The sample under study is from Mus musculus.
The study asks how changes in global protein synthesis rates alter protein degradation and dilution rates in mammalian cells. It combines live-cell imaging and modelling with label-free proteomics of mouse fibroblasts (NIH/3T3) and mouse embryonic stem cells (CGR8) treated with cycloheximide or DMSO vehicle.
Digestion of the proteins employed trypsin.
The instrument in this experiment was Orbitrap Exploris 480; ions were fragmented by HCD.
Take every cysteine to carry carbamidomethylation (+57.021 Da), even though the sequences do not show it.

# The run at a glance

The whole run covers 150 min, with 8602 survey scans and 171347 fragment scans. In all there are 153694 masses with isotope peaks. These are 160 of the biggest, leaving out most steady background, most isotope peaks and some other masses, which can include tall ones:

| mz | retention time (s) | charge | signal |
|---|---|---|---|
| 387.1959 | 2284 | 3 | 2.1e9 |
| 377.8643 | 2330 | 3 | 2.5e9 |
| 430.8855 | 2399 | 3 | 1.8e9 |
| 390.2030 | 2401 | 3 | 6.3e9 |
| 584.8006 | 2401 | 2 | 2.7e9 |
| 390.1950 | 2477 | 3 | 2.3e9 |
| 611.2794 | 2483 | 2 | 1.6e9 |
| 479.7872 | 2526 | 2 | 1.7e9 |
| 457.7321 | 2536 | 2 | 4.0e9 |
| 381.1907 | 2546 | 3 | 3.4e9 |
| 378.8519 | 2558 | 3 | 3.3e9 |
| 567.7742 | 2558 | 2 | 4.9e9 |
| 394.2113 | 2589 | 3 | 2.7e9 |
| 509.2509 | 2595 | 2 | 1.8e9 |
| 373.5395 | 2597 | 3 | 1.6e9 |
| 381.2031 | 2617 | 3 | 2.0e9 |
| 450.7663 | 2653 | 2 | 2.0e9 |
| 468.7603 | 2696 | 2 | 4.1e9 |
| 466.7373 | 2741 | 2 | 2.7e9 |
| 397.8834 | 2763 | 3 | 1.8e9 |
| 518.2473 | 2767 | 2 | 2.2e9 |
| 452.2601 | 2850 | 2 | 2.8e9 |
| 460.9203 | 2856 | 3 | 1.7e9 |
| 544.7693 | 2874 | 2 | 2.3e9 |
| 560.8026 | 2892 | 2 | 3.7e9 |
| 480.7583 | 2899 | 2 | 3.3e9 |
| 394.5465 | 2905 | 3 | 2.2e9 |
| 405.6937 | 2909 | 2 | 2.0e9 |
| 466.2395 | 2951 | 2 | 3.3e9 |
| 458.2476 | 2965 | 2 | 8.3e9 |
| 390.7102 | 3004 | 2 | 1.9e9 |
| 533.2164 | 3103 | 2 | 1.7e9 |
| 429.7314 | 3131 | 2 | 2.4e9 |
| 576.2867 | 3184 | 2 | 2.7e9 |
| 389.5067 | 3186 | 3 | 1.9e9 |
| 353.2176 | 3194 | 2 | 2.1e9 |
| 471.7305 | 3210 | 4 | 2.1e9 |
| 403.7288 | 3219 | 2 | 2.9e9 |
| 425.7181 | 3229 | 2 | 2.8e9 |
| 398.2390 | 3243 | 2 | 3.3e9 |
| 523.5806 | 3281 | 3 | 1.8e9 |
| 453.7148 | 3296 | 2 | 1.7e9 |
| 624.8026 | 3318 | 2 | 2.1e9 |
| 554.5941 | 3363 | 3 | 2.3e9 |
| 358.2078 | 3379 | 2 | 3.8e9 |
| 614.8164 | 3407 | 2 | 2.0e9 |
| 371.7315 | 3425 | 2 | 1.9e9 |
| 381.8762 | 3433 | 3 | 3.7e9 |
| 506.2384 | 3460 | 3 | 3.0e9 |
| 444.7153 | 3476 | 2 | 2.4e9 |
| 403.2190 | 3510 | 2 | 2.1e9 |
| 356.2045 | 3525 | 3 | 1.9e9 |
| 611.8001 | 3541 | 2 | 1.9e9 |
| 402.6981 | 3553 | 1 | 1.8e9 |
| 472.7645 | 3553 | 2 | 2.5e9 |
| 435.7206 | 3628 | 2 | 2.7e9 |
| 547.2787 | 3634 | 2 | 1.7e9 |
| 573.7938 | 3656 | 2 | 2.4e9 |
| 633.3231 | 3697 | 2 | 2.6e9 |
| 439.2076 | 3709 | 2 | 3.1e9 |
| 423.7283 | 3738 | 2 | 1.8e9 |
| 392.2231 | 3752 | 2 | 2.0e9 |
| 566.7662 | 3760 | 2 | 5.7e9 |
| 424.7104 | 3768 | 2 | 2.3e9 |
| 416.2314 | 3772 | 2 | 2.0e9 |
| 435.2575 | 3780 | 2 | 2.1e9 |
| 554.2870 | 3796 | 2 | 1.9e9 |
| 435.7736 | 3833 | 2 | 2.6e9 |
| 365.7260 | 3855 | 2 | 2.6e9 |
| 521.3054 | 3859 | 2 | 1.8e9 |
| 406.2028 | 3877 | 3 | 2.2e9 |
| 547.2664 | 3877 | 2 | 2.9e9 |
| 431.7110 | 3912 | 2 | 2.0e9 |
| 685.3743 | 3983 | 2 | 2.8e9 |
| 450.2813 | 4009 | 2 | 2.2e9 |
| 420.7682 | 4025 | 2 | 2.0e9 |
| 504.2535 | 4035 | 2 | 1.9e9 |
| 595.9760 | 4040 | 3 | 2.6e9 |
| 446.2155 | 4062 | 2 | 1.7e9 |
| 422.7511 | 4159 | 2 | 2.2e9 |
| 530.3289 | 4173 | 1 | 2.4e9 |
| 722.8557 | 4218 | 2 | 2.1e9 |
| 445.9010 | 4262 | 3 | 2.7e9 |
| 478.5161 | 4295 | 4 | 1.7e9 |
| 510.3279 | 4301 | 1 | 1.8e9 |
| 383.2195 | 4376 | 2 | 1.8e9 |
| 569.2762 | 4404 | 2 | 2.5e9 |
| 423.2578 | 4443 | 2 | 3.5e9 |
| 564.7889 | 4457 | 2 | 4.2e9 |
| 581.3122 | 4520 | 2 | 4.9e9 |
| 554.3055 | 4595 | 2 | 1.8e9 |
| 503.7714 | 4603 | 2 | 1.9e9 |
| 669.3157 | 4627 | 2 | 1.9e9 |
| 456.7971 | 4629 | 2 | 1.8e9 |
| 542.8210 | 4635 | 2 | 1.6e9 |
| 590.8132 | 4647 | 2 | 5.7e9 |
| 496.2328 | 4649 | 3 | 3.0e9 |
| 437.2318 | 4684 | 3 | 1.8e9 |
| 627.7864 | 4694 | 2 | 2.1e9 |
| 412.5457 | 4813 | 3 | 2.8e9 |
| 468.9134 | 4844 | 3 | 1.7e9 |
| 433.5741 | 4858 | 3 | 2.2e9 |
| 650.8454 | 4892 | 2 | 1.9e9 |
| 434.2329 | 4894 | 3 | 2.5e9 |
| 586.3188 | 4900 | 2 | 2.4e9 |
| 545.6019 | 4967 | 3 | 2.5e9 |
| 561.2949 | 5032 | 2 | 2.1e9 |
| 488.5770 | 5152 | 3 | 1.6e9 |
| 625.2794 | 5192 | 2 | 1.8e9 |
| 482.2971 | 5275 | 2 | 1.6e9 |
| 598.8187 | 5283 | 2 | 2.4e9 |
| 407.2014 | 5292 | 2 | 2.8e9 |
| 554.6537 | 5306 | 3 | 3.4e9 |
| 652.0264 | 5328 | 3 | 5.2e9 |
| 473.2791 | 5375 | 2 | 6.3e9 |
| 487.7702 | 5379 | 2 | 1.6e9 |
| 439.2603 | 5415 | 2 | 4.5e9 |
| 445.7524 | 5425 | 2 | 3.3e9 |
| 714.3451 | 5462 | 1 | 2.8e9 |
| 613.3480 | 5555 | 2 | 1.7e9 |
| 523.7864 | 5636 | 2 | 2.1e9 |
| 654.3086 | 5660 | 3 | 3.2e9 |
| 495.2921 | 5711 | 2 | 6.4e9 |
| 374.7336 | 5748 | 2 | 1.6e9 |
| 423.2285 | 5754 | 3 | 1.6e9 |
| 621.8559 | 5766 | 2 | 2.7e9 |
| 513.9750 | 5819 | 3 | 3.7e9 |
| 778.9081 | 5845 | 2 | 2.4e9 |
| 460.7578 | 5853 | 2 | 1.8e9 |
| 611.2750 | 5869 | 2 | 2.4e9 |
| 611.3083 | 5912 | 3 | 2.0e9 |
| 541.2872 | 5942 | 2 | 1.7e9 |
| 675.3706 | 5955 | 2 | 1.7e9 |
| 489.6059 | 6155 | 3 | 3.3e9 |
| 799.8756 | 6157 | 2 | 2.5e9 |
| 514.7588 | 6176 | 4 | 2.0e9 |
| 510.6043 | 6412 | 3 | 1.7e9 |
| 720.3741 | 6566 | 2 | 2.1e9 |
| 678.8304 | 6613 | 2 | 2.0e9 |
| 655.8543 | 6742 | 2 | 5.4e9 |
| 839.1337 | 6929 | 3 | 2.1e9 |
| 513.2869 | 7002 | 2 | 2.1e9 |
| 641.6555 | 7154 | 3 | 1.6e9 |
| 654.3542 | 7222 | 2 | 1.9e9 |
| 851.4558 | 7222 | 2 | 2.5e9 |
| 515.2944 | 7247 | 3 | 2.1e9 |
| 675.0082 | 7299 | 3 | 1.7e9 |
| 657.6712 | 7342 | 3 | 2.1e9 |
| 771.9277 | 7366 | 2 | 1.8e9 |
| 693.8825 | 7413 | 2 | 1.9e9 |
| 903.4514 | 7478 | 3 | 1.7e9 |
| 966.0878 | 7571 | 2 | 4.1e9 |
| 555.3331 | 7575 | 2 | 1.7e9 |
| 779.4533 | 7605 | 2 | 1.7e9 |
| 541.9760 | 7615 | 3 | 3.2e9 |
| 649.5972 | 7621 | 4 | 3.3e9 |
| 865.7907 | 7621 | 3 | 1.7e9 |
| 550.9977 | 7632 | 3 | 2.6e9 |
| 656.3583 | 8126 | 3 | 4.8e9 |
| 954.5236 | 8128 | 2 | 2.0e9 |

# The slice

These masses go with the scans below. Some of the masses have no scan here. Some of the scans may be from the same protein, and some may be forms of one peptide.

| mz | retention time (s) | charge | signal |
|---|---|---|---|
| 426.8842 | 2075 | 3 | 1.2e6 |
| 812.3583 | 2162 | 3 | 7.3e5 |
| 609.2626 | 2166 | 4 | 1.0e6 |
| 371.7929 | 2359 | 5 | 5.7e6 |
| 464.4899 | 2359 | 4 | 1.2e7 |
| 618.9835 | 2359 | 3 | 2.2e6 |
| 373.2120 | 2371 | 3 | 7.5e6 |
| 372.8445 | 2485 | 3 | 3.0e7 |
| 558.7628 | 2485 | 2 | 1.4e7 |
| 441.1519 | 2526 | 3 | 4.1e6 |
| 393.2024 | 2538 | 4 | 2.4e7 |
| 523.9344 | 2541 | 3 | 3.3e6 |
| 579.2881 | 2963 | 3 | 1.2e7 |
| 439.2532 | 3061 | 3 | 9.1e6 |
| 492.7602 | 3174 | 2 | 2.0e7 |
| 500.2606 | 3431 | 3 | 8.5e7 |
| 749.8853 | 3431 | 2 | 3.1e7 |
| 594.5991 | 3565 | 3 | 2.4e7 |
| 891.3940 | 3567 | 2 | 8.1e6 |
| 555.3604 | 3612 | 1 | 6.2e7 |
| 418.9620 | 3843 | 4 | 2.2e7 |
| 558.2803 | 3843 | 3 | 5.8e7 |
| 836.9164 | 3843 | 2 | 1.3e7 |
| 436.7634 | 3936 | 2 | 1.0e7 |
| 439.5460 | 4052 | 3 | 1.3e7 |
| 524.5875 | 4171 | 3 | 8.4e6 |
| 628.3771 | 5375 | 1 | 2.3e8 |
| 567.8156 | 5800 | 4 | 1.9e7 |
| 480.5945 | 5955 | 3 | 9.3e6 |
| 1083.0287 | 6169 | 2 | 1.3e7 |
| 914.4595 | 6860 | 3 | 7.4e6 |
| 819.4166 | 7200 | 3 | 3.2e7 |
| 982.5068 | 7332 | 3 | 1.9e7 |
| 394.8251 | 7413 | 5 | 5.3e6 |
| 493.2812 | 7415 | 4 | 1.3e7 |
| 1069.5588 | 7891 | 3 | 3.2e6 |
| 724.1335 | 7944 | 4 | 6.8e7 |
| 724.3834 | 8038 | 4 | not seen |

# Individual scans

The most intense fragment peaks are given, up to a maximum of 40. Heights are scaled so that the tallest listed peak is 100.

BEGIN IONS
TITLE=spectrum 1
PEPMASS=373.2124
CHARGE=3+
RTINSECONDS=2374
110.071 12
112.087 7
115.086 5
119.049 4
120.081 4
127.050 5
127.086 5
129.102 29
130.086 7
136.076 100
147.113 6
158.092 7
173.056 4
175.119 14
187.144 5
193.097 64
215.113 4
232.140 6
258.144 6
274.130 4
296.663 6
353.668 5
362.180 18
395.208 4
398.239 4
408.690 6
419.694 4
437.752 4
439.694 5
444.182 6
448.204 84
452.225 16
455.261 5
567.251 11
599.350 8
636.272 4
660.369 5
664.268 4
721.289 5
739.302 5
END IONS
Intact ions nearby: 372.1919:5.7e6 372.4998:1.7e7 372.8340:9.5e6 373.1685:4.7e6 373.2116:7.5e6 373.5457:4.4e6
Fragment annotation: y1-H2O (129.102); y1-NH3 (130.086); immonium R-NH3 (112.087); y1 (147.113); y2-H2O (258.144); y5 (660.369); y7^2 (437.752)
Match: DKTLLRDEK
Confidence in the match: 90%
Likely also present: GYGDRDGYGR (3+, m/z 372.50): y1 (175.119); y2 (232.140); y4 (452.225); y5 (567.251); b6 (664.268); b7 (721.289)

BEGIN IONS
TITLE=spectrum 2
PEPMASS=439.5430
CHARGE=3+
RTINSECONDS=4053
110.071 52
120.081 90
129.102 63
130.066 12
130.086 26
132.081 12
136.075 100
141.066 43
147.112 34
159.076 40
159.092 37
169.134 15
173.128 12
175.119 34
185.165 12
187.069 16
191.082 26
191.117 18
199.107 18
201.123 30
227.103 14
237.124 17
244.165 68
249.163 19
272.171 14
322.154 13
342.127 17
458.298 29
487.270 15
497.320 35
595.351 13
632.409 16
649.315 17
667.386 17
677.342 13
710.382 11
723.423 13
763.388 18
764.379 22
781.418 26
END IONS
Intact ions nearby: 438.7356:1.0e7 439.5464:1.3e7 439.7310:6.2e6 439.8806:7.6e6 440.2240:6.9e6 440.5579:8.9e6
Fragment annotation: immonium Y (136.075); y1-H2O (129.102); immonium H (110.071); a2 (159.076); immonium W (159.092); y1 (147.112); y4 (458.298); y1-NH3 (130.086); y7 (781.418); y7-NH3 (764.379); b2 (187.069); y5 (595.351); y6 (710.382)
Match: GEYWADHPTIK
Confidence in the match: 90%

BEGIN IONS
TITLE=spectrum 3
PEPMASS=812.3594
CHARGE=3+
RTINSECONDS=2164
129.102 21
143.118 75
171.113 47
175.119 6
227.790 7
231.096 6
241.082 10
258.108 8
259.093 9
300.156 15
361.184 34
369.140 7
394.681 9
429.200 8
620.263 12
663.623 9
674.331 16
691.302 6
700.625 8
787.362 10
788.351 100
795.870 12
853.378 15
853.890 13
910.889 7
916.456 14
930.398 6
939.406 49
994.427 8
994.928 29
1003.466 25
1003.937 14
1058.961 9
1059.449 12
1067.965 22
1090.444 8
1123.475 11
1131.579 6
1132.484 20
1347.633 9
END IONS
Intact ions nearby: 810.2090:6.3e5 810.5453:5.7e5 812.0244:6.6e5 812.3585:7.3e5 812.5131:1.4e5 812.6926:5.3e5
Fragment annotation: y8 (788.351); a2 (143.118); y18^2 (939.406); b2 (171.113); y3 (361.184); y19-NH3^2 (994.928); y10 (1003.466); y20^2 (1067.965); y21^2 (1132.484); y13^2 (674.331); y16^2 (853.378); b3 (300.156); y9 (916.456); y20-NH3^2 (1059.449); y6 (620.263); y15^2 (795.870); y21-H2O^2 (1123.475); int. EE-H2O (241.082); y15-NH3^2 (787.362); y8^2 (394.681); int. EE (259.093); y20-H2O^2 (1058.961); y13 (1347.633); y19-H2O^2 (994.427); int. EQ (258.108); b4 (429.200); y17^2 (910.889); y18-H2O^2 (930.398); y7 (691.302); y1 (175.119); int. EE-CO (231.096); y11 (1131.579)
Match: AVEEQGDDQDSEKSKPAGSDGER isolated at M+1
Confidence in the match: 99%

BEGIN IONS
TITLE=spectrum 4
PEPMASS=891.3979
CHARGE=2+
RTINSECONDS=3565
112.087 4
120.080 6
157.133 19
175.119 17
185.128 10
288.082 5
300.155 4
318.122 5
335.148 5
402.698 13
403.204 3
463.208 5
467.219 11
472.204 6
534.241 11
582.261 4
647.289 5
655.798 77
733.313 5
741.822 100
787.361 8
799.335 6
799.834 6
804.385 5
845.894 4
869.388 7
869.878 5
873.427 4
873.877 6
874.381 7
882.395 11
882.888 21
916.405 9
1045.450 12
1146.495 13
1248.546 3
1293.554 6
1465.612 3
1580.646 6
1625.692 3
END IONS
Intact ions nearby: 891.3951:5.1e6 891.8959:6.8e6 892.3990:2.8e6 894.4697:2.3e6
Fragment annotation: y12^2 (741.822); y10^2 (655.798); p-NH3^2 (882.888); a2 (157.133); y1 (175.119); y9-NH3 (1146.495); y8-NH3 (1045.450); y4 (534.241); y7^2 (467.219); p-H2O^2 (882.395); b2 (185.128); y7-NH3 (916.405); y6-NH3 (787.361); b5 (472.204); y10-NH3 (1293.554); y13^2 13C (799.834); immonium F (120.080); y13^2 (799.335); y13-NH3 (1580.646); y12-NH3^2 (733.313); int. DGD (288.082); y3 (463.208); y6 (804.385); y2 (335.148); y10-NH3^2 (647.289); y2-NH3 (318.122); immonium R-NH3 (112.087); y9^2 (582.261); b3 (300.155); y12-NH3 (1465.612); b11 (1248.546)
Match: ALDGDFTEENRAQCR
Confidence in the match: 99%

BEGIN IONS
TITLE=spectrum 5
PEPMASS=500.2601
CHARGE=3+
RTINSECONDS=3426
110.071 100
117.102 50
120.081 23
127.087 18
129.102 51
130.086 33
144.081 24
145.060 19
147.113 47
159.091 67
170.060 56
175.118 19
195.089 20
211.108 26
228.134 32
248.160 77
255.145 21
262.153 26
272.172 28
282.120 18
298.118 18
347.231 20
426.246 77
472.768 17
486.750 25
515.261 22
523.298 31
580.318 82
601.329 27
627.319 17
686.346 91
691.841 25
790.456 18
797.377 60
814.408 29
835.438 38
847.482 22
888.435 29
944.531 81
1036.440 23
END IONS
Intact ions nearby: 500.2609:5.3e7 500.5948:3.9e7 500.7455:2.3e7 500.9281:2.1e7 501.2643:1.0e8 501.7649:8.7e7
Fragment annotation: immonium H (110.071); y2 (248.160); y1-H2O (129.102); y1 (147.113); y8 (835.438); y1-NH3 (130.086); b2 (228.134); b2-NH3 (211.108); y13-NH3^2 (691.841); y9^2 (486.750); y10^2 (515.261); y3 (347.231); y12-H2O^2 (627.319)
Match: VQELGHGCSALVTK
Confidence in the match: 99%
Likely also present: DGTSGHPGPIGPPGPR (3+, m/z 500.25): y1 (175.118); y2 (272.172); y4 (426.246); y5 (523.298); y6 (580.318); y8 (790.456); y9 (847.482); y10 (944.531)

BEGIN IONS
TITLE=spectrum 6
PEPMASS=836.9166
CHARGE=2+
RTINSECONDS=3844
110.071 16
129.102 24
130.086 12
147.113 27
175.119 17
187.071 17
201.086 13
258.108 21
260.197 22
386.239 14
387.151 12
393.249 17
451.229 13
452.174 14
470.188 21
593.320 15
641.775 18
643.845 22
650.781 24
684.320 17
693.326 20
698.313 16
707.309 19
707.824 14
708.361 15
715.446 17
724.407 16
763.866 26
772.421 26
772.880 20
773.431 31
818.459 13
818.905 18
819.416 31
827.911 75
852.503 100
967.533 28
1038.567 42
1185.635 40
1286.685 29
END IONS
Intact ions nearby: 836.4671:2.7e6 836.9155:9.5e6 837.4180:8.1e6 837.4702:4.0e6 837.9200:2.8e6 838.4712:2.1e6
Fragment annotation: y7 (852.503); p-H2O^2 (827.911); y9 (1038.567); y10 (1185.635); y11 (1286.685); y8 (967.533); y1 (147.113); b14^2 (763.866); b12^2 (650.781); y1-H2O (129.102); y11^2 (643.845); y2 (260.197); b3 (258.108); b5-H2O (470.188); b12-H2O^2 (641.775); b2 (187.071); y6 (715.446); b13-H2O^2 (698.313); immonium H (110.071); y10^2 (593.320); y12^2 (708.361); int. AE (201.086); b4 (387.151); y1-NH3 (130.086)
Match: EGAETFADHREGILK
Confidence in the match: 99%

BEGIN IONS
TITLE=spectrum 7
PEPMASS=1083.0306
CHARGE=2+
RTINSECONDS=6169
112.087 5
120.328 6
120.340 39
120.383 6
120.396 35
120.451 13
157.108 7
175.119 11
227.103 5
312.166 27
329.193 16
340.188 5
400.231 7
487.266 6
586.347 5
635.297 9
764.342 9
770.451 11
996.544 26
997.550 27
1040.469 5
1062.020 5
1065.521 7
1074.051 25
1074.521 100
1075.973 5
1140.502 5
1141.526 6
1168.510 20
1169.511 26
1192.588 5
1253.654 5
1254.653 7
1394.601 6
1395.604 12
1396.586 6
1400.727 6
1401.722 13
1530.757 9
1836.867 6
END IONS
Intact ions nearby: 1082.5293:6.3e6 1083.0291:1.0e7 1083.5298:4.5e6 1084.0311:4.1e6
Fragment annotation: y3-NH3 (312.166); y10 13C (997.550); y10 (996.544); b10 13C (1169.511); b10 (1168.510); y3 (329.193); y14 13C (1401.722); b12 13C (1395.604); y8 (770.451); y1 (175.119); b6 (764.342); b5 (635.297); y1-H2O (157.108); y13 13C (1254.653); y4 (400.231); y14 (1400.727); y5 (487.266); b12 (1394.601); immonium R-NH3 (112.087); y13 (1253.654); int. PEL (340.188)
Match: RAFMEEFGAEPELAVSAPGR isolated at M+1
Confidence in the match: 90%

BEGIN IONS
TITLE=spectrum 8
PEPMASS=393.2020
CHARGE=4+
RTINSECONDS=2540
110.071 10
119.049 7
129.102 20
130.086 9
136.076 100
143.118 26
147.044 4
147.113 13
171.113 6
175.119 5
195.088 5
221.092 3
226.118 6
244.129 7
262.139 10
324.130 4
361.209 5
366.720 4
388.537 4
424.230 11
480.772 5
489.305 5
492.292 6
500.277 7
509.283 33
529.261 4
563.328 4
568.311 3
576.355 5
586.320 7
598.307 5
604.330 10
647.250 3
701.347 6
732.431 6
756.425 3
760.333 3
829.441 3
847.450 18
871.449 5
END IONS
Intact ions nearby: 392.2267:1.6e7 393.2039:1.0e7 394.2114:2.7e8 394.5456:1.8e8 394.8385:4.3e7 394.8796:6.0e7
Fragment annotation: immonium H (110.071); y5 (598.307); b2 (195.088); y1 (175.119); b6^2 (324.130); b6 (647.250); b7 (760.333)
Match: HGHEGEIVITGQHR
Confidence in the match: 90%

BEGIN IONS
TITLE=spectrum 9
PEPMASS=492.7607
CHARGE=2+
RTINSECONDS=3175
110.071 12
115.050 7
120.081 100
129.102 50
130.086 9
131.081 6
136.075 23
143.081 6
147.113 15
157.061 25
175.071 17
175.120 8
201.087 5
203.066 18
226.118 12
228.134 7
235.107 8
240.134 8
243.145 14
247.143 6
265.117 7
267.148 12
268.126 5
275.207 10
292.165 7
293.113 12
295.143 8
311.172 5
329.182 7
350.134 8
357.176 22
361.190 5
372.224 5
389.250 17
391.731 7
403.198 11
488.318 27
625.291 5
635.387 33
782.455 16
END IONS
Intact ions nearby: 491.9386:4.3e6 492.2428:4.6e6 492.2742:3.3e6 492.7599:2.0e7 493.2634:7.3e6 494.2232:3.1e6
Fragment annotation: immonium F (120.081); y1-H2O (129.102); y5 (635.387); y4 (488.318); b2 (203.066); y3 (389.250); a2 (175.071); y6 (782.455); y1 (147.113); int. NK (243.145); int. FF-CO (267.148); y2 (275.207); y1-NH3 (130.086); b3 (350.134); int. FF (295.143); y6^2 (391.731); int. FV (247.143); int. FVN (361.190); y3-NH3 (372.224)
Match: SDFFVNKK
Confidence in the match: 99%

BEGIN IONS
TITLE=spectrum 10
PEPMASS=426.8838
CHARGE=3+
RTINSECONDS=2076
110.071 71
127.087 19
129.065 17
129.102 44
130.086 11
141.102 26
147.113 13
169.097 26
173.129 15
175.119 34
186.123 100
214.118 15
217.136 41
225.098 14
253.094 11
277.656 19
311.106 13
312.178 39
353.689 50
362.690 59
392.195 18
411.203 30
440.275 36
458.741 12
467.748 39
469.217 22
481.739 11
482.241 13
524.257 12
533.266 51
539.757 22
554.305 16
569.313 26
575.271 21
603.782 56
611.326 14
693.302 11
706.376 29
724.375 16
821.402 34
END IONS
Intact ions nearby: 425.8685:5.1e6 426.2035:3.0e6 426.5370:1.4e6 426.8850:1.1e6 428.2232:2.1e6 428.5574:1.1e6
Fragment annotation: a2 (186.123); immonium H (110.071); y8^2 (533.266); y5^2 (353.689); y1-H2O (129.102); y7^2 (467.748); y3 (440.275); y6 (821.402); y6^2 (411.203); y5 (706.376); y4 (569.313); b2 (214.118); int. DH-CO (225.098); y1 (147.113); y7-H2O^2 (458.741); y8-H2O^2 (524.257); int. DH (253.094); b6-NH3 (693.302); y1-NH3 (130.086)
Match: NVMIDHEHRK
Confidence in the match: 99%

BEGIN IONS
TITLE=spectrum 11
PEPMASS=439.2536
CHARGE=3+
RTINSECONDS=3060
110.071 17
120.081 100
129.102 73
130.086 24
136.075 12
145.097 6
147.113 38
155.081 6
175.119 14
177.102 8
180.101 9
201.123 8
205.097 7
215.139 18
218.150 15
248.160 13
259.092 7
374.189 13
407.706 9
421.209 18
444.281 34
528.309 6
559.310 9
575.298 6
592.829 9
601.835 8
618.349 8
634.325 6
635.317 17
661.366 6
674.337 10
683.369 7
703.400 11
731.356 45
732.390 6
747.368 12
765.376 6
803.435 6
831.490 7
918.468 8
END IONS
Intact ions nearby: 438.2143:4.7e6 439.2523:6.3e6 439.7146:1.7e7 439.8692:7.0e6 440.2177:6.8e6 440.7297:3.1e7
Fragment annotation: y1-H2O (129.102); y1 (147.113); y1-NH3 (130.086); a2 (215.139); y2 (218.150); y6 (703.400); y10-H2O^2 (592.829); y10^2 (601.835); y2-NH3 (201.123); y7 (831.490); y5 (575.298); y9-H2O^2 (528.309)
Match: LEEIKKDLEAK
Confidence in the match: 99%
Likely also present: FGDDPVTK (2+, m/z 439.71): b2 (205.097); y2 (248.160); y4 (444.281); y5 (559.310); y6 (674.337); y7 (731.356)

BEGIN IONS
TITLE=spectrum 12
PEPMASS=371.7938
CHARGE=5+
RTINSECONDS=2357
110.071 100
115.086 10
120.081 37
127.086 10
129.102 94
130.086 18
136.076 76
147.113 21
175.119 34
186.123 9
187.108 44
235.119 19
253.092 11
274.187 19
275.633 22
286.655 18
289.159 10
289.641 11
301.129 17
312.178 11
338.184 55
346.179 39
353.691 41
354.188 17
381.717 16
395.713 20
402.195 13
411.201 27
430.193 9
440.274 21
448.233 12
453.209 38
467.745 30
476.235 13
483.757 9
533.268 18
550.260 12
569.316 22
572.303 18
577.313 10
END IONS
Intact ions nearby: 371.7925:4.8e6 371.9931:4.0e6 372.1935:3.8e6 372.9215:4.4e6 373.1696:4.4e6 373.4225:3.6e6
Relative to scan 10, this peptide measures about 576.30 Da heavier. Recurring here: that scan's y1, y3, y4, y5^2, y6^2, y7^2 and y8^2.
Fragment annotation: immonium H (110.071); y1-H2O (129.102); a2 (187.108); y5^2 (353.691); b6^2 (346.179); y7^2 (467.745); y6^2 (411.201); y4 (569.316); y3 (440.274); y1 (147.113); b7^2 (395.713); int. PH (235.119); y1-NH3 (130.086); y8^2 (533.268); y6-H2O^2 (402.195); int. PHNV (448.233); int. DH (253.092); b5^2 (289.159); b5 (577.313)
Match: DVKPHNVMIDHEHRK
Confidence in the match: 99%

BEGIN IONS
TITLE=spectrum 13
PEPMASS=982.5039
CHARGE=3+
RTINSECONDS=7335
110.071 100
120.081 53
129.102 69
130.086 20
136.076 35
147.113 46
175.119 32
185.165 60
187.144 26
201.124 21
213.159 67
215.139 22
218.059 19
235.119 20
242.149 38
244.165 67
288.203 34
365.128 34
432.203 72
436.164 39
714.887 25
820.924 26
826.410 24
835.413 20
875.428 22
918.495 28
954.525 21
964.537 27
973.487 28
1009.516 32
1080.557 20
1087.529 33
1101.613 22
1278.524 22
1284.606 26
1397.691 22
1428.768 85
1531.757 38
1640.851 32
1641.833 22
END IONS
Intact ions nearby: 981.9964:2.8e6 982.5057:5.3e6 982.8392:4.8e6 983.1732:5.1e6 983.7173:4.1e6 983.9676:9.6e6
Fragment annotation: immonium H (110.071); y1-H2O (129.102); y2 (244.165); b2 (213.159); a2 (185.165); immonium F (120.081); y1 (147.113); immonium Y (136.076); y14 (1640.851); y14^2 (820.924); y1-NH3 (130.086)
Match: LVIQSTGGGESYLPVSHTCFNLLDLPK
Confidence in the match: 60%

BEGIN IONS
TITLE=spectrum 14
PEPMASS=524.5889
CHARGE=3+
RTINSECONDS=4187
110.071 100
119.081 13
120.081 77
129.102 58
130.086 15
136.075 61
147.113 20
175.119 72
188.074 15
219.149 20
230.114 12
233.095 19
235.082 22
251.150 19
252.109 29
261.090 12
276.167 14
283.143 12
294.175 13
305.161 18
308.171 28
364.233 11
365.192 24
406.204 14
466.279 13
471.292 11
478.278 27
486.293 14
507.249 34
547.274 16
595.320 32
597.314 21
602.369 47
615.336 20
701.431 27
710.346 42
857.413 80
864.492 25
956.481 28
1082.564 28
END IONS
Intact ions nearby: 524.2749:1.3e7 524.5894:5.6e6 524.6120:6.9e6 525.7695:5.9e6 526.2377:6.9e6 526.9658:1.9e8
Fragment annotation: y1 (175.119); immonium Y (136.075); y9 (1082.564); y6 (701.431); y7 (864.492); a2 (233.095); b2 (261.090)
Match: METQSMYVGELKR
Confidence in the match: 99%
Likely also present: NHLLHVFDEYKR (3+, m/z 524.27): b2 (252.109); b3 (365.192); y3 (466.279); b4 (478.278); y4 (595.320); b5 (615.336); y5 (710.346); y6 (857.413); y7 (956.481)

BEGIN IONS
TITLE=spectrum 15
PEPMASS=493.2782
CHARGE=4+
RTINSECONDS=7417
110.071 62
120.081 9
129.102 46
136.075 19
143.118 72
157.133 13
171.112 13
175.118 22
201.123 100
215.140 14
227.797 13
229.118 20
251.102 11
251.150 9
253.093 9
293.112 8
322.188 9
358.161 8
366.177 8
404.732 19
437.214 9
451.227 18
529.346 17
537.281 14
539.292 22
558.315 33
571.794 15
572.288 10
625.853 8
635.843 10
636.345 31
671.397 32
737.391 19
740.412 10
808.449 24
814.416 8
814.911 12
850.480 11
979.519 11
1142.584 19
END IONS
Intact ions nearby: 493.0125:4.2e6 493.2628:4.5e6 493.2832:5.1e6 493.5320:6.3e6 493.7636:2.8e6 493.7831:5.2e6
Fragment annotation: a2 (143.118); immonium H (110.071); y4 (558.315); y5 (671.397); y6 (808.449); y13^3 (539.292); y1 (175.118); y6^2 (404.732); b2 (171.112); immonium F (120.081); int. ALH (322.188); int. ALHD (437.214); y10^2 (625.853); int. LHD (366.177)
Match: GLALHDILTEVHLFVHR
Confidence in the match: 90%

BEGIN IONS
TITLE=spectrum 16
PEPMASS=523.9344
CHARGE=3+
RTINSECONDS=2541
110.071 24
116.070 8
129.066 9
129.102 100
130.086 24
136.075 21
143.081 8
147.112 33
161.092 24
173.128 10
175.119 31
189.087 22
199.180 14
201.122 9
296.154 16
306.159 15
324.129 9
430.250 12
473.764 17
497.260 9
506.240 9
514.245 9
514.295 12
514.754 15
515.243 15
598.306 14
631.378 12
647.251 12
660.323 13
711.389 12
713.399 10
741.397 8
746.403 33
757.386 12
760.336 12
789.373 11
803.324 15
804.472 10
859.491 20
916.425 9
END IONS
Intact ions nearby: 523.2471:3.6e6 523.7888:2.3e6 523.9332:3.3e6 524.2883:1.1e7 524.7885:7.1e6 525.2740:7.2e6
Same neutral mass as scan 8, in a different charge state and at about the same time. The peaks in common include scan 8's b6, b6^2, b7, y1 and y5.
Fragment annotation: y1 (175.119); immonium H (110.071); y5 (598.306); b6 (647.251); b7 (760.336); y6 (711.389); y4 (497.260); b6^2 (324.129)
Match: HGHEGEIVITGQHR
Confidence in the match: 90%
Likely also present: TSIDKDIQK (2+, m/z 524.29): y1 (147.112); b2 (189.087); y5 (631.378); b6 (660.323); y6 (746.403); y7 (859.491)

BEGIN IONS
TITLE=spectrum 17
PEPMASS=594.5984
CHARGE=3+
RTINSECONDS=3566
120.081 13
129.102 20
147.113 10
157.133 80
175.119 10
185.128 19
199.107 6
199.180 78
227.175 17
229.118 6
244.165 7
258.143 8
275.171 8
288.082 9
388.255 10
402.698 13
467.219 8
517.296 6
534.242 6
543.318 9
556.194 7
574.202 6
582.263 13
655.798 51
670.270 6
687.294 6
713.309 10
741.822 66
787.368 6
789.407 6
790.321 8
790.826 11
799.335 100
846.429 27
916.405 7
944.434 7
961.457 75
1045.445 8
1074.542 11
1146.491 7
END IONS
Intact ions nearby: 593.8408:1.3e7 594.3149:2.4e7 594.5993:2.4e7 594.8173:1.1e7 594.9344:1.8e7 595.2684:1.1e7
The same neutral mass as scan 4, at another charge and at about the same time. Shared peaks include scan 4's b2, y1, y4, y7^2, y9^2, y10^2, y12^2 and y13^2.
Fragment annotation: y13^2 (799.335); a2 (157.133); y12^2 (741.822); y10^2 (655.798); b2 (185.128); immonium F (120.081); y9^2 (582.263); y6^2 (402.698); y13-NH3^2 (790.826); y1 (175.119); y11^2 (713.309); int. DGD (288.082); y8-NH3 (1045.445); y7^2 (467.219); y7-NH3 (916.405); y9-NH3 (1146.491); int. LD (229.118); y4 (534.242); y6-NH3 (787.368)
Match: ALDGDFTEENRAQCR
Confidence in the match: 99%
Likely also present: LLDGGNTEIQK (2+, m/z 594.32): y1 (147.113); b2 (227.175); y2 (275.171); y3 (388.255); y4 (517.296); y7 (789.407); y8 (846.429); y9 (961.457); y10 (1074.542)

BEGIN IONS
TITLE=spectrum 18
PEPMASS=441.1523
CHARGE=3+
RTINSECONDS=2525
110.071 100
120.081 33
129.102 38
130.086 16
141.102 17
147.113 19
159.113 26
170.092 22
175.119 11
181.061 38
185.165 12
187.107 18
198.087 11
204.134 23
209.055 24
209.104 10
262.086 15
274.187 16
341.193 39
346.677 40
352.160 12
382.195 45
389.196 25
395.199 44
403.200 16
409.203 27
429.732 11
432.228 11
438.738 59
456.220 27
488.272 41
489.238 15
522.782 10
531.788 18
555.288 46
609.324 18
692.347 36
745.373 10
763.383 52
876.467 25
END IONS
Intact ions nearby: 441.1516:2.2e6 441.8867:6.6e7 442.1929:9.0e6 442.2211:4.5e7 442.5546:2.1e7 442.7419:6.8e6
Fragment annotation: none made
Match: not identified

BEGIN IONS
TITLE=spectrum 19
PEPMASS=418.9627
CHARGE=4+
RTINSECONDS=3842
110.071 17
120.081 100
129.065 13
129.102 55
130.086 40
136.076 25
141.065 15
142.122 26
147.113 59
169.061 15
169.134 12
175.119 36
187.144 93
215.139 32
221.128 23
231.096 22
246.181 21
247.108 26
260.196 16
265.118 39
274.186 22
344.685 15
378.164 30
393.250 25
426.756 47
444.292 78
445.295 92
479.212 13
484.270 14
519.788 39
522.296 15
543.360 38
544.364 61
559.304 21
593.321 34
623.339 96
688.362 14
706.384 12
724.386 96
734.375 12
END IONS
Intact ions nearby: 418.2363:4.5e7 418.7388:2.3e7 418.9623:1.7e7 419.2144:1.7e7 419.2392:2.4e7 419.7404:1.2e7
Same neutral mass as scan 6, in a different charge state and at about the same time. The peaks in common include that scan's y1, y2 and y10^2.
Fragment annotation: immonium F (120.081); y3^2 (187.144); y1 (147.113); y1-H2O (129.102); y7^2 (426.756); y1-NH3 (130.086); y9^2 (519.788); y10^2 (593.321); int. ETF (378.164); immonium H (110.071); y2 (260.196); b2-H2O (169.061); y8^2 (484.270)
Match: EGAETFADHREGILK
Confidence in the match: 99%

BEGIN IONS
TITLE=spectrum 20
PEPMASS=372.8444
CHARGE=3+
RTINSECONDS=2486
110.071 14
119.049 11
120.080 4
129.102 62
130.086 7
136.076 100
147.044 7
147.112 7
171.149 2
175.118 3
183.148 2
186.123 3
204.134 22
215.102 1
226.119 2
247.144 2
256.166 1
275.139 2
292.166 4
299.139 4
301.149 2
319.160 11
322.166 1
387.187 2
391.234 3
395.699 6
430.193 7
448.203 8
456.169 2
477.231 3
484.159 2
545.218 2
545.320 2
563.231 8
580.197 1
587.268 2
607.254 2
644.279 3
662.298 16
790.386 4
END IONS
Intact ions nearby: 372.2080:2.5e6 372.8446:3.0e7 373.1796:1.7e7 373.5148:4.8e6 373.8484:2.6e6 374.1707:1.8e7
Fragment annotation: immonium Y (136.076); y1-H2O (129.102); y2 (204.134); y6 (662.298); y3 (319.160); y5 (563.231); y4 (448.203); y1 (147.112); y4-H2O (430.193); y1-NH3 (130.086); y7^2 (395.699); int. YK (292.166); a2 (299.139); y7 (790.386); int. YKV (391.234); y8^2 (477.231); y2-H2O (186.123); y5-H2O (545.218); y3-H2O (301.149); y7-NH3^2 (387.187); int. VD (215.102)
Match: YYKVDEN[Deamidated]GK
Confidence in the match: 99%

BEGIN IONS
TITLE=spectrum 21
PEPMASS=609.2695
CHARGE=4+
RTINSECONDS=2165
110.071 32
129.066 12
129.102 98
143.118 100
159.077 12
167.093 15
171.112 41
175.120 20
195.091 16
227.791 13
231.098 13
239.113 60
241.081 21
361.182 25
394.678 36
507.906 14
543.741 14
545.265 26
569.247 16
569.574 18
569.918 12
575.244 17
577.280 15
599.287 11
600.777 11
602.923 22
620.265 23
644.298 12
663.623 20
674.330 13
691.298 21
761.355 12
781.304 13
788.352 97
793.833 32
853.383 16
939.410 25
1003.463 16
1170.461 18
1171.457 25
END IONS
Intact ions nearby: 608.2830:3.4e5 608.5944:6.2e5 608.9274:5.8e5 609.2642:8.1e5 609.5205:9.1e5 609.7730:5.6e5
Fragment annotation: a2 (143.118); y8 (788.352); b2 (171.112); y8^2 (394.678); y18^2 (939.410); y3 (361.182); y6 (620.265); y7 (691.298); y1 (175.120); y16^2 (853.383); y10 (1003.463); y13^2 (674.330); int. AG (129.066)
Match: AVEEQGDDQDSEKSKPAGSDGER
Confidence in the match: 90%

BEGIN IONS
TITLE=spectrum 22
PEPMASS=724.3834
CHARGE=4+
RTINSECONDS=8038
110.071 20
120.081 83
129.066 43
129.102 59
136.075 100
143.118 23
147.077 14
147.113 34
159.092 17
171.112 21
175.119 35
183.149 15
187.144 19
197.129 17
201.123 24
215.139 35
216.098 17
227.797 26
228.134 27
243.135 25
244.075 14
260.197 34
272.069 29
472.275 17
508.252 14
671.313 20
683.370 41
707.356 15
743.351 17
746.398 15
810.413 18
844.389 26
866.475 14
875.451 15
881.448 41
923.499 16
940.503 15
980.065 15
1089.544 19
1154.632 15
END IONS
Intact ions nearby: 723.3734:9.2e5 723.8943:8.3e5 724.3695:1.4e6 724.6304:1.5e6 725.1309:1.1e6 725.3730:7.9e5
Fragment annotation: immonium Y (136.075); y1-H2O (129.102); y6 (683.370); y1 (147.113); y2 (260.197); b2-H2O (272.069); immonium H (110.071); y4 (472.275); y8-NH3 (923.499); y10 (1154.632); y8 (940.503); y15^2 (866.475)
Match: ECANGYLELLDHVLLTLQ[Deamidated]KPNPDLK
Confidence in the match: 75%
Not ruled out: ECANGYLELLDHVLLTLQKPNPDLK isolated at M+1, probability 10%
Either deamidation, or the instrument picked a heavier isotope.

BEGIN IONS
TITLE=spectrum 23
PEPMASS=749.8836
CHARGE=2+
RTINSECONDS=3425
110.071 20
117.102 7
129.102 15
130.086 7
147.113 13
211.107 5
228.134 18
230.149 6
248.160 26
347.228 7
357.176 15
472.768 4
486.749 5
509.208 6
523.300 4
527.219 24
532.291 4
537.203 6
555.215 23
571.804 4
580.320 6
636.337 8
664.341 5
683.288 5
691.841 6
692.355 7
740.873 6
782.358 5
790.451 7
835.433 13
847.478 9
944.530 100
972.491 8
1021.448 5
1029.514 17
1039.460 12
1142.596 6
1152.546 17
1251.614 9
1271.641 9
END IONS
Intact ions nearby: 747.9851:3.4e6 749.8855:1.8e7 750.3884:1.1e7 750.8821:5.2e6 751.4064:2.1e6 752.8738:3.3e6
The same neutral mass as scan 5, in a different charge state and at about the same time. Shared peaks include that scan's b2, y1, y2, y3, y8 and y9^2.
Fragment annotation: y2 (248.160); immonium H (110.071); b2 (228.134); b11 (1152.546); y10 (1029.514); b3 (357.176); y1-H2O (129.102); y1 (147.113); y8 (835.433); b10 (1039.460); b12 (1251.614); y12 (1271.641); y9 (972.491); y3 (347.228); y1-NH3 (130.086); y11 (1142.596); y13-NH3^2 (691.841); y2-H2O (230.149); b6 (664.341); y9^2 (486.749); b2-NH3 (211.107); b10-H2O (1021.448); y11^2 (571.804)
Match: VQELGHGCSALVTK
Confidence in the match: 99%

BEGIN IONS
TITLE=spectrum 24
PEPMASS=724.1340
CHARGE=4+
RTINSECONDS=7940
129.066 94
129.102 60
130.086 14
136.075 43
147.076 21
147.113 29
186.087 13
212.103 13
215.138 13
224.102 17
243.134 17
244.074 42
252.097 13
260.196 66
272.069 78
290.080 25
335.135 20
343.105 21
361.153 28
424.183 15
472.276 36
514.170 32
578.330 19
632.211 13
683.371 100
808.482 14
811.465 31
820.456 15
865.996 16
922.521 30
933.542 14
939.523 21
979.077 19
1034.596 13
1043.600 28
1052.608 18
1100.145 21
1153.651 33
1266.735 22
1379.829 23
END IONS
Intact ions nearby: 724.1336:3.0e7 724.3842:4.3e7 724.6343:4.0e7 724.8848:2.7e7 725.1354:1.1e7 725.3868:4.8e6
Fragment annotation: y6 (683.371); b2-H2O (272.069); y2 (260.196); y1-H2O (129.102); immonium Y (136.075); y4 (472.276); y10 (1153.651); b5-H2O (514.170); y7 (811.465); y1 (147.113); y18^2 (1043.600); b2 (290.080); y12 (1379.829); y11 (1266.735); y19^2 (1100.145); y8 (939.523); b3-H2O (343.105); int. NGY (335.135); y17^2 (979.077); y9 (1052.608); int. LE (243.134); y15^2 (865.996); int. PNPD (424.183); y1-NH3 (130.086); y14^2 (808.482); y9-H2O (1034.596); int. PN (212.103); int. LT (215.138); int. AN (186.087)
Match: ECANGYLELLDHVLLTLQKPNPDLK
Confidence in the match: 99%

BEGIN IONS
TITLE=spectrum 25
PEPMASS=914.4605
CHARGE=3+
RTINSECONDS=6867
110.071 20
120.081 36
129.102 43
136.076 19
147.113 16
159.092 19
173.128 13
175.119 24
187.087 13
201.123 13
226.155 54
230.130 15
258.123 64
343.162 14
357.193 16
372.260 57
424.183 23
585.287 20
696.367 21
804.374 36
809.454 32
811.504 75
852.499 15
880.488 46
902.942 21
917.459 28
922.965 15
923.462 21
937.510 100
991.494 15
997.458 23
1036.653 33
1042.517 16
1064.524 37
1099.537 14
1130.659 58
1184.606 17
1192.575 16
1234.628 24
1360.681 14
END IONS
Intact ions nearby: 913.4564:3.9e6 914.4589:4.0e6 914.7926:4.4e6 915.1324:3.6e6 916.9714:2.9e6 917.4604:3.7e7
Fragment annotation: b9 (937.510); y3 (372.260); int. PK (226.155); b8 (880.488); y1-H2O (129.102); y9 (1064.524); y7 (804.374); immonium F (120.081); b7 (809.454); y8 (917.459); y11 (1234.628); int. PPND (424.183); y16^2 (902.942); b6 (696.367); y5-NH3 (585.287); y1 (147.113); b13 (1360.681); int. LS (201.123); int. LS-CO (173.128)
Match: ERIPEALAGPPNDFGLFLSDDDPKK
Confidence in the match: 90%

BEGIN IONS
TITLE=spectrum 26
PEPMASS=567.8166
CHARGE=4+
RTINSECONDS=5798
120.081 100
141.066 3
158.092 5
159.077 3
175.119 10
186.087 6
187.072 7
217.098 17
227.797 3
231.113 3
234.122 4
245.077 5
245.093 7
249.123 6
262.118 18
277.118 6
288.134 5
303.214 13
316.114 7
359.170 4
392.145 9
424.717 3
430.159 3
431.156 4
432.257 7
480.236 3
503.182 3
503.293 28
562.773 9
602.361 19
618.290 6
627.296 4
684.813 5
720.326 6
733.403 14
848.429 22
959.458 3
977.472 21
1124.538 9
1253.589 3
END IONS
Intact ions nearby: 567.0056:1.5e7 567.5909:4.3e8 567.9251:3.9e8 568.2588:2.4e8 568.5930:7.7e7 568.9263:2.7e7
Fragment annotation: none made
Match: no reliable match
Seems to contain ions of: FNADEFEDMVAEKR (3+, m/z 567.59): y1 (175.119); b2 (262.118); y2 (303.214); y3 (432.257); y4 (503.293); y5 (602.361); y6 (733.403); y7 (848.429); y8 (977.472); y9 (1124.538); y10 (1253.589)

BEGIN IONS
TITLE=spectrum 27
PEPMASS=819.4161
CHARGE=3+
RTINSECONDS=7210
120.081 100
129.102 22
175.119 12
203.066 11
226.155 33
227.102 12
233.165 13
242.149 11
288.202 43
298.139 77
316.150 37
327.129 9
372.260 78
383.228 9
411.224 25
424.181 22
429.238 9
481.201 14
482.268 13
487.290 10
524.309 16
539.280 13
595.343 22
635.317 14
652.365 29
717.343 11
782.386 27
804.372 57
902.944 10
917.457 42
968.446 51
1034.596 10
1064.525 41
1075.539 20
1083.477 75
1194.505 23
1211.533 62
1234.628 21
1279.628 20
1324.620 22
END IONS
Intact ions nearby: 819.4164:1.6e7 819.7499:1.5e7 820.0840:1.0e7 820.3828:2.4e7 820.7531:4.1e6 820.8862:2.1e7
Compared with scan 25, the neutral mass is about 285.13 Da lighter. The peaks in common include scan 25's y3, y7, y8, y9, y11 and y16^2. Moved by the same mass: that scan's b6 to 411.224 (b4 here), b7 to 524.309 (b5 here), b8 to 595.343 (b6 here), b9 to 652.365 (b7 here), b13 to 1075.539 (b11 here).
Fragment annotation: immonium F (120.081); y3 (372.260); int. PEA (298.139); y7 (804.372); y8 (917.457); y9 (1064.525); int. PK (226.155); b7 (652.365); b4 (411.224); y1-H2O (129.102); int. PPND (424.181); b6 (595.343); y11 (1234.628); b13 (1279.628); b11 (1075.539); b5 (524.309); int. PEALAG (539.280); int. PE (227.102); y6 (717.343); int. LAG (242.149); y16^2 (902.944); y4 (487.290); int. PND (327.129); a4 (383.228)
Match: IPEALAGPPNDFGLFLSDDDPKK
Confidence in the match: 99%
Likely also present: DSLLQDGEFTMDLR (2+, m/z 820.38): y1 (175.119); b2 (203.066); y2 (288.202); b3 (316.150); y5 (635.317); y6 (782.386); y8 (968.446); y9 (1083.477); y10 (1211.533); y11 (1324.620)

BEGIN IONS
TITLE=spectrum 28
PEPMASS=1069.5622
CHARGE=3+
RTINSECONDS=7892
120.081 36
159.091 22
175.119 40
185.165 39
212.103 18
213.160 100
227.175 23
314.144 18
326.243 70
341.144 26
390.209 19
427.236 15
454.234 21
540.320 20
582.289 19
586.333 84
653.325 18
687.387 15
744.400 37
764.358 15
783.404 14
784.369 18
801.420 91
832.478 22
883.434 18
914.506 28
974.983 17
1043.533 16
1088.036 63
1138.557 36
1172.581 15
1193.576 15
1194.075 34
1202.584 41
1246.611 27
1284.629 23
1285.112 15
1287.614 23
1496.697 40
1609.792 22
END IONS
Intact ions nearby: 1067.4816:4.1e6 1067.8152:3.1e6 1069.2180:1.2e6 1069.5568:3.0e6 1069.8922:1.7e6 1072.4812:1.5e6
Fragment annotation: b2 (213.160); b3 (326.243); y12 (1496.697); a2 (185.165); immonium F (120.081); y21^2 (1246.611); int. PNE (341.144); y13 (1609.792); immonium W (159.091); int. PNELQ (582.289); int. PNELQA (653.325)
Match: VLLLFQPNELQAMVIGNTNYDWKELEK isolated at M+1
Confidence in the match: 60%

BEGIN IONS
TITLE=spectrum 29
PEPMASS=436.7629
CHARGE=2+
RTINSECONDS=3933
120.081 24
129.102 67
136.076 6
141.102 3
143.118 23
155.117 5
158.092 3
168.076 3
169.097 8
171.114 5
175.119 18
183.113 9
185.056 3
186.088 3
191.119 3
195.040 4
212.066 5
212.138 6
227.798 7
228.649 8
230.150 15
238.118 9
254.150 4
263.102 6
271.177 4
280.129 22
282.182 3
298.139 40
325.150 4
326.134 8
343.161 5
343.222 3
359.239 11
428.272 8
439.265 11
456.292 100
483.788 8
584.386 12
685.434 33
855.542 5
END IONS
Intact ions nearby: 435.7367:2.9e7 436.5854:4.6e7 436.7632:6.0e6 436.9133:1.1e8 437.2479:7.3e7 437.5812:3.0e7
Fragment annotation: y1 (175.119); y3 (359.239); b2-H2O (183.113); y2-NH3 (271.177); y1-NH3 (158.092)
Match: ISELAALR
Confidence in the match: 85%

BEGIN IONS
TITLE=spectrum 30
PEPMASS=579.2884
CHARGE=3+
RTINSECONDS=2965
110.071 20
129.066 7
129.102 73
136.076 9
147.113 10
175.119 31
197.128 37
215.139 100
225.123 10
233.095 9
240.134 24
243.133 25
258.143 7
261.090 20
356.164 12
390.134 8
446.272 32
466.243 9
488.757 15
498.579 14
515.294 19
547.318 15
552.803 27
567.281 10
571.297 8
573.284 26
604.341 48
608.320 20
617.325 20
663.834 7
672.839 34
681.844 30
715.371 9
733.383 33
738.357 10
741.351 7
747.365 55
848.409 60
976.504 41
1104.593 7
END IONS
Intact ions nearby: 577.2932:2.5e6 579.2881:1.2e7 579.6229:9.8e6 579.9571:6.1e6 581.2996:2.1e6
Fragment annotation: a2 (215.139); y8 (848.409); y13^2 (747.365); y6 (604.341); y9 (976.504); y12-H2O^2 (672.839); y7 (733.383); y4 (446.272); y1 (175.119); y12^2 (681.844); y10^2 (552.803); p-H2O^3 (573.284); b2 (243.133); int. EK-H2O (240.134); int. ME (261.090); y11-H2O^2 (608.320); y11^2 (617.325); y5 (547.318); y9^2 (488.757); y13^3 (498.579); b3-H2O (356.164); y13-H2O^2 (738.357); b2-H2O (225.123); y7-H2O (715.371); int. ME-CO (233.095); int. MEE (390.134); y10 (1104.593); int. EK (258.143)
Match: ELMEEKKDEGTGTLR
Confidence in the match: 99%

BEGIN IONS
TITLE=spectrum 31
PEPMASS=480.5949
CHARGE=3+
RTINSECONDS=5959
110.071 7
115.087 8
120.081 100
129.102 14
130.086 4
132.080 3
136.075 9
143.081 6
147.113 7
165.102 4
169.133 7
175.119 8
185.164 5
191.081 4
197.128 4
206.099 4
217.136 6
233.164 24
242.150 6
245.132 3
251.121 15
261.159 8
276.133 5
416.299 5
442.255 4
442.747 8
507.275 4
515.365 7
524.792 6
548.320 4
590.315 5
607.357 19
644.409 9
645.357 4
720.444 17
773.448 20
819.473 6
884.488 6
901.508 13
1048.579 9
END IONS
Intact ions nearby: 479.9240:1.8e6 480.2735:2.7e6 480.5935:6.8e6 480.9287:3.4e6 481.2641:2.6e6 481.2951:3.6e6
Fragment annotation: immonium F (120.081); a2 (233.164); y6 (773.448); y1-H2O (129.102); y7 (901.508); y5 (644.409); y8 (1048.579); b2 (261.159); y7-NH3^2 (442.747); y1 (147.113); y4 (515.365); y8^2 (524.792); int. LM-CO (217.136); y7-NH3 (884.488); y9^2 (590.315); y3 (416.299); int. FQ (276.133); y1-NH3 (130.086); y7-H2O^2 (442.255); int. LM (245.132)
Match: FLMFQEEVLRK
Confidence in the match: 99%

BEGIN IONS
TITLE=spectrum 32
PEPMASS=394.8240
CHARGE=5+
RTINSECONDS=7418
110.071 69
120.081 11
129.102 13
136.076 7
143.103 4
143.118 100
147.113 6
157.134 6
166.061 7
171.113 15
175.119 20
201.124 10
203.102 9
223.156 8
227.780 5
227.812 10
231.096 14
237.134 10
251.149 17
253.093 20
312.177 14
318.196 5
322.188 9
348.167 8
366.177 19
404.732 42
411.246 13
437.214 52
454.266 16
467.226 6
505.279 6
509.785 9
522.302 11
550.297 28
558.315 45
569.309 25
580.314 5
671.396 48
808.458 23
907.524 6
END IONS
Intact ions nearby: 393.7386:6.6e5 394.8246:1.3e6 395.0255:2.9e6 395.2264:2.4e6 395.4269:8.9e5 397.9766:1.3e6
Same neutral mass as scan 15, at another charge and at about the same time. Shared peaks include scan 15's b2, y1, y4, y5, y6 and y6^2.
Fragment annotation: a2 (143.118); immonium H (110.071); int. ALHD (437.214); y5 (671.396); y4 (558.315); y6^2 (404.732); y9^2 (569.309); y6 (808.458); y1 (175.119); int. HD (253.093); int. LHD (366.177); int. LH (251.149); y7^2 (454.266); b2 (171.113); int. TE (231.096); y2 (312.177); y3 (411.246); immonium F (120.081); int. VH (237.134); int. ALH (322.188); y8-H2O^2 (509.785); int. TE-CO (203.102); int. LH-CO (223.156); int. TEVH (467.226); y7 (907.524)
Match: GLALHDILTEVHLFVHR
Confidence in the match: 99%

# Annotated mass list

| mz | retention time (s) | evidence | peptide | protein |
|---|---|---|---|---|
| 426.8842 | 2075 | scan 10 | NVMIDHEHRK | Csnk2a1 |
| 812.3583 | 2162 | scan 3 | AVEEQGDDQDSEKSKPAGSDGER isolated at M+1 | Hnrnpul2 |
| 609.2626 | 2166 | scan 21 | AVEEQGDDQDSEKSKPAGSDGER | Hnrnpul2 |
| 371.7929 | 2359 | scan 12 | DVKPHNVMIDHEHRK | Csnk2a1 |
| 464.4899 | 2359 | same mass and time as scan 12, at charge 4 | DVKPHNVMIDHEHRK | Csnk2a1 |
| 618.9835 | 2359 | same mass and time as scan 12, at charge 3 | DVKPHNVMIDHEHRK | Csnk2a1 |
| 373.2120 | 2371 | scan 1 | DKTLLRDEK | Tln1 |
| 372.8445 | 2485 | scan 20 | YYKVDEN[Deamidated]GK | Rps27a |
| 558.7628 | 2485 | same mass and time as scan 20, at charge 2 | YYKVDEN[Deamidated]GK | Rps27a |
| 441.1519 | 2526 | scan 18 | not assigned | - |
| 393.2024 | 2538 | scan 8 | HGHEGEIVITGQHR | Ascc1 |
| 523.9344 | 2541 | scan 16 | HGHEGEIVITGQHR | Ascc1 |
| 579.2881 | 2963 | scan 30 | ELMEEKKDEGTGTLR | Tln1 |
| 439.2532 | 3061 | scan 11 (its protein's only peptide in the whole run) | LEEIKKDLEAK | Stmp1 (rests on one peptide) |
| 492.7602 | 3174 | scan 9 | SDFFVNKK | Herc4 |
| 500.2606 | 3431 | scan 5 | VQELGHGCSALVTK | Tln1 |
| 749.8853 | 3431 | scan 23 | VQELGHGCSALVTK | Tln1 |
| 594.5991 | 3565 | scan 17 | ALDGDFTEENRAQCR | Tln1 |
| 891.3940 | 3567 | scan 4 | ALDGDFTEENRAQCR | Tln1 |
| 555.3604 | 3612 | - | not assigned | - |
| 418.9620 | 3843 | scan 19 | EGAETFADHREGILK | Tln1 |
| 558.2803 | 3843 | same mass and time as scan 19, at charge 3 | EGAETFADHREGILK | Tln1 |
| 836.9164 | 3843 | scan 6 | EGAETFADHREGILK | Tln1 |
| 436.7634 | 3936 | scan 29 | ISELAALR | Apc2 |
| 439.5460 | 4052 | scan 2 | GEYWADHPTIK | Herc4 |
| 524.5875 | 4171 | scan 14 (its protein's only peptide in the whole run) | METQSMYVGELKR | Traf6 (rests on one peptide) |
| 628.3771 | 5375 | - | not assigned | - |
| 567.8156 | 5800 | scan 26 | not assigned | - |
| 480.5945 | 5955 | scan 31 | FLMFQEEVLRK | Ascc1 |
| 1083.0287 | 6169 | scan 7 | RAFMEEFGAEPELAVSAPGR isolated at M+1 | Galk1 |
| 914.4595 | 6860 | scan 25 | ERIPEALAGPPNDFGLFLSDDDPKK | Tln1 |
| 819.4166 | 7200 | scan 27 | IPEALAGPPNDFGLFLSDDDPKK | Tln1 |
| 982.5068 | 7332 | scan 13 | LVIQSTGGGESYLPVSHTCFNLLDLPK (uncertain) | Herc4, if the peptide is right |
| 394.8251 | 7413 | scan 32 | GLALHDILTEVHLFVHR | Rfc5 |
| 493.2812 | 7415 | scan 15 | GLALHDILTEVHLFVHR | Rfc5 |
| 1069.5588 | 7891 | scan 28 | VLLLFQPNELQAMVIGNTNYDWKELEK isolated at M+1 (uncertain) | Herc4, if the peptide is right |
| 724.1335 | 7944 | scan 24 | ECANGYLELLDHVLLTLQKPNPDLK | Tln1 |
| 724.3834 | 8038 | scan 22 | ECANGYLELLDHVLLTLQ[Deamidated]KPNPDLK (uncertain) | Tln1 |

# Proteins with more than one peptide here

- Scans 1, 4, 5, 6, 17, 19, 22, 23, 24, 25, 27 and 30: 8 peptides of Talin-1 (Tln1, P26039). These scans cover residues 34-58, 132-146, 148-156, 1545-1559, 1920-1933, 2007-2021 and 2242-2266 of its 2541 residues.
- Scans 2 and 9: 2 peptides of Probable E3 ubiquitin-protein ligase HERC4 (Herc4, Q6PAV2). These scans cover residues 28-35 and 960-970 of its 1057 residues. Scans 13 and 28 may belong here too.
- Scans 8, 16 and 31: 2 peptides of Activating signal cointegrator 1 complex subunit 1 (Ascc1, Q9D8Z1). These scans cover residues 96-109 and 149-159 of its 356 residues.
- Scans 10 and 12: 2 peptides of Casein kinase II subunit alpha (Csnk2a1, Q60737). These scans cover residues 156-170 of its 391 residues.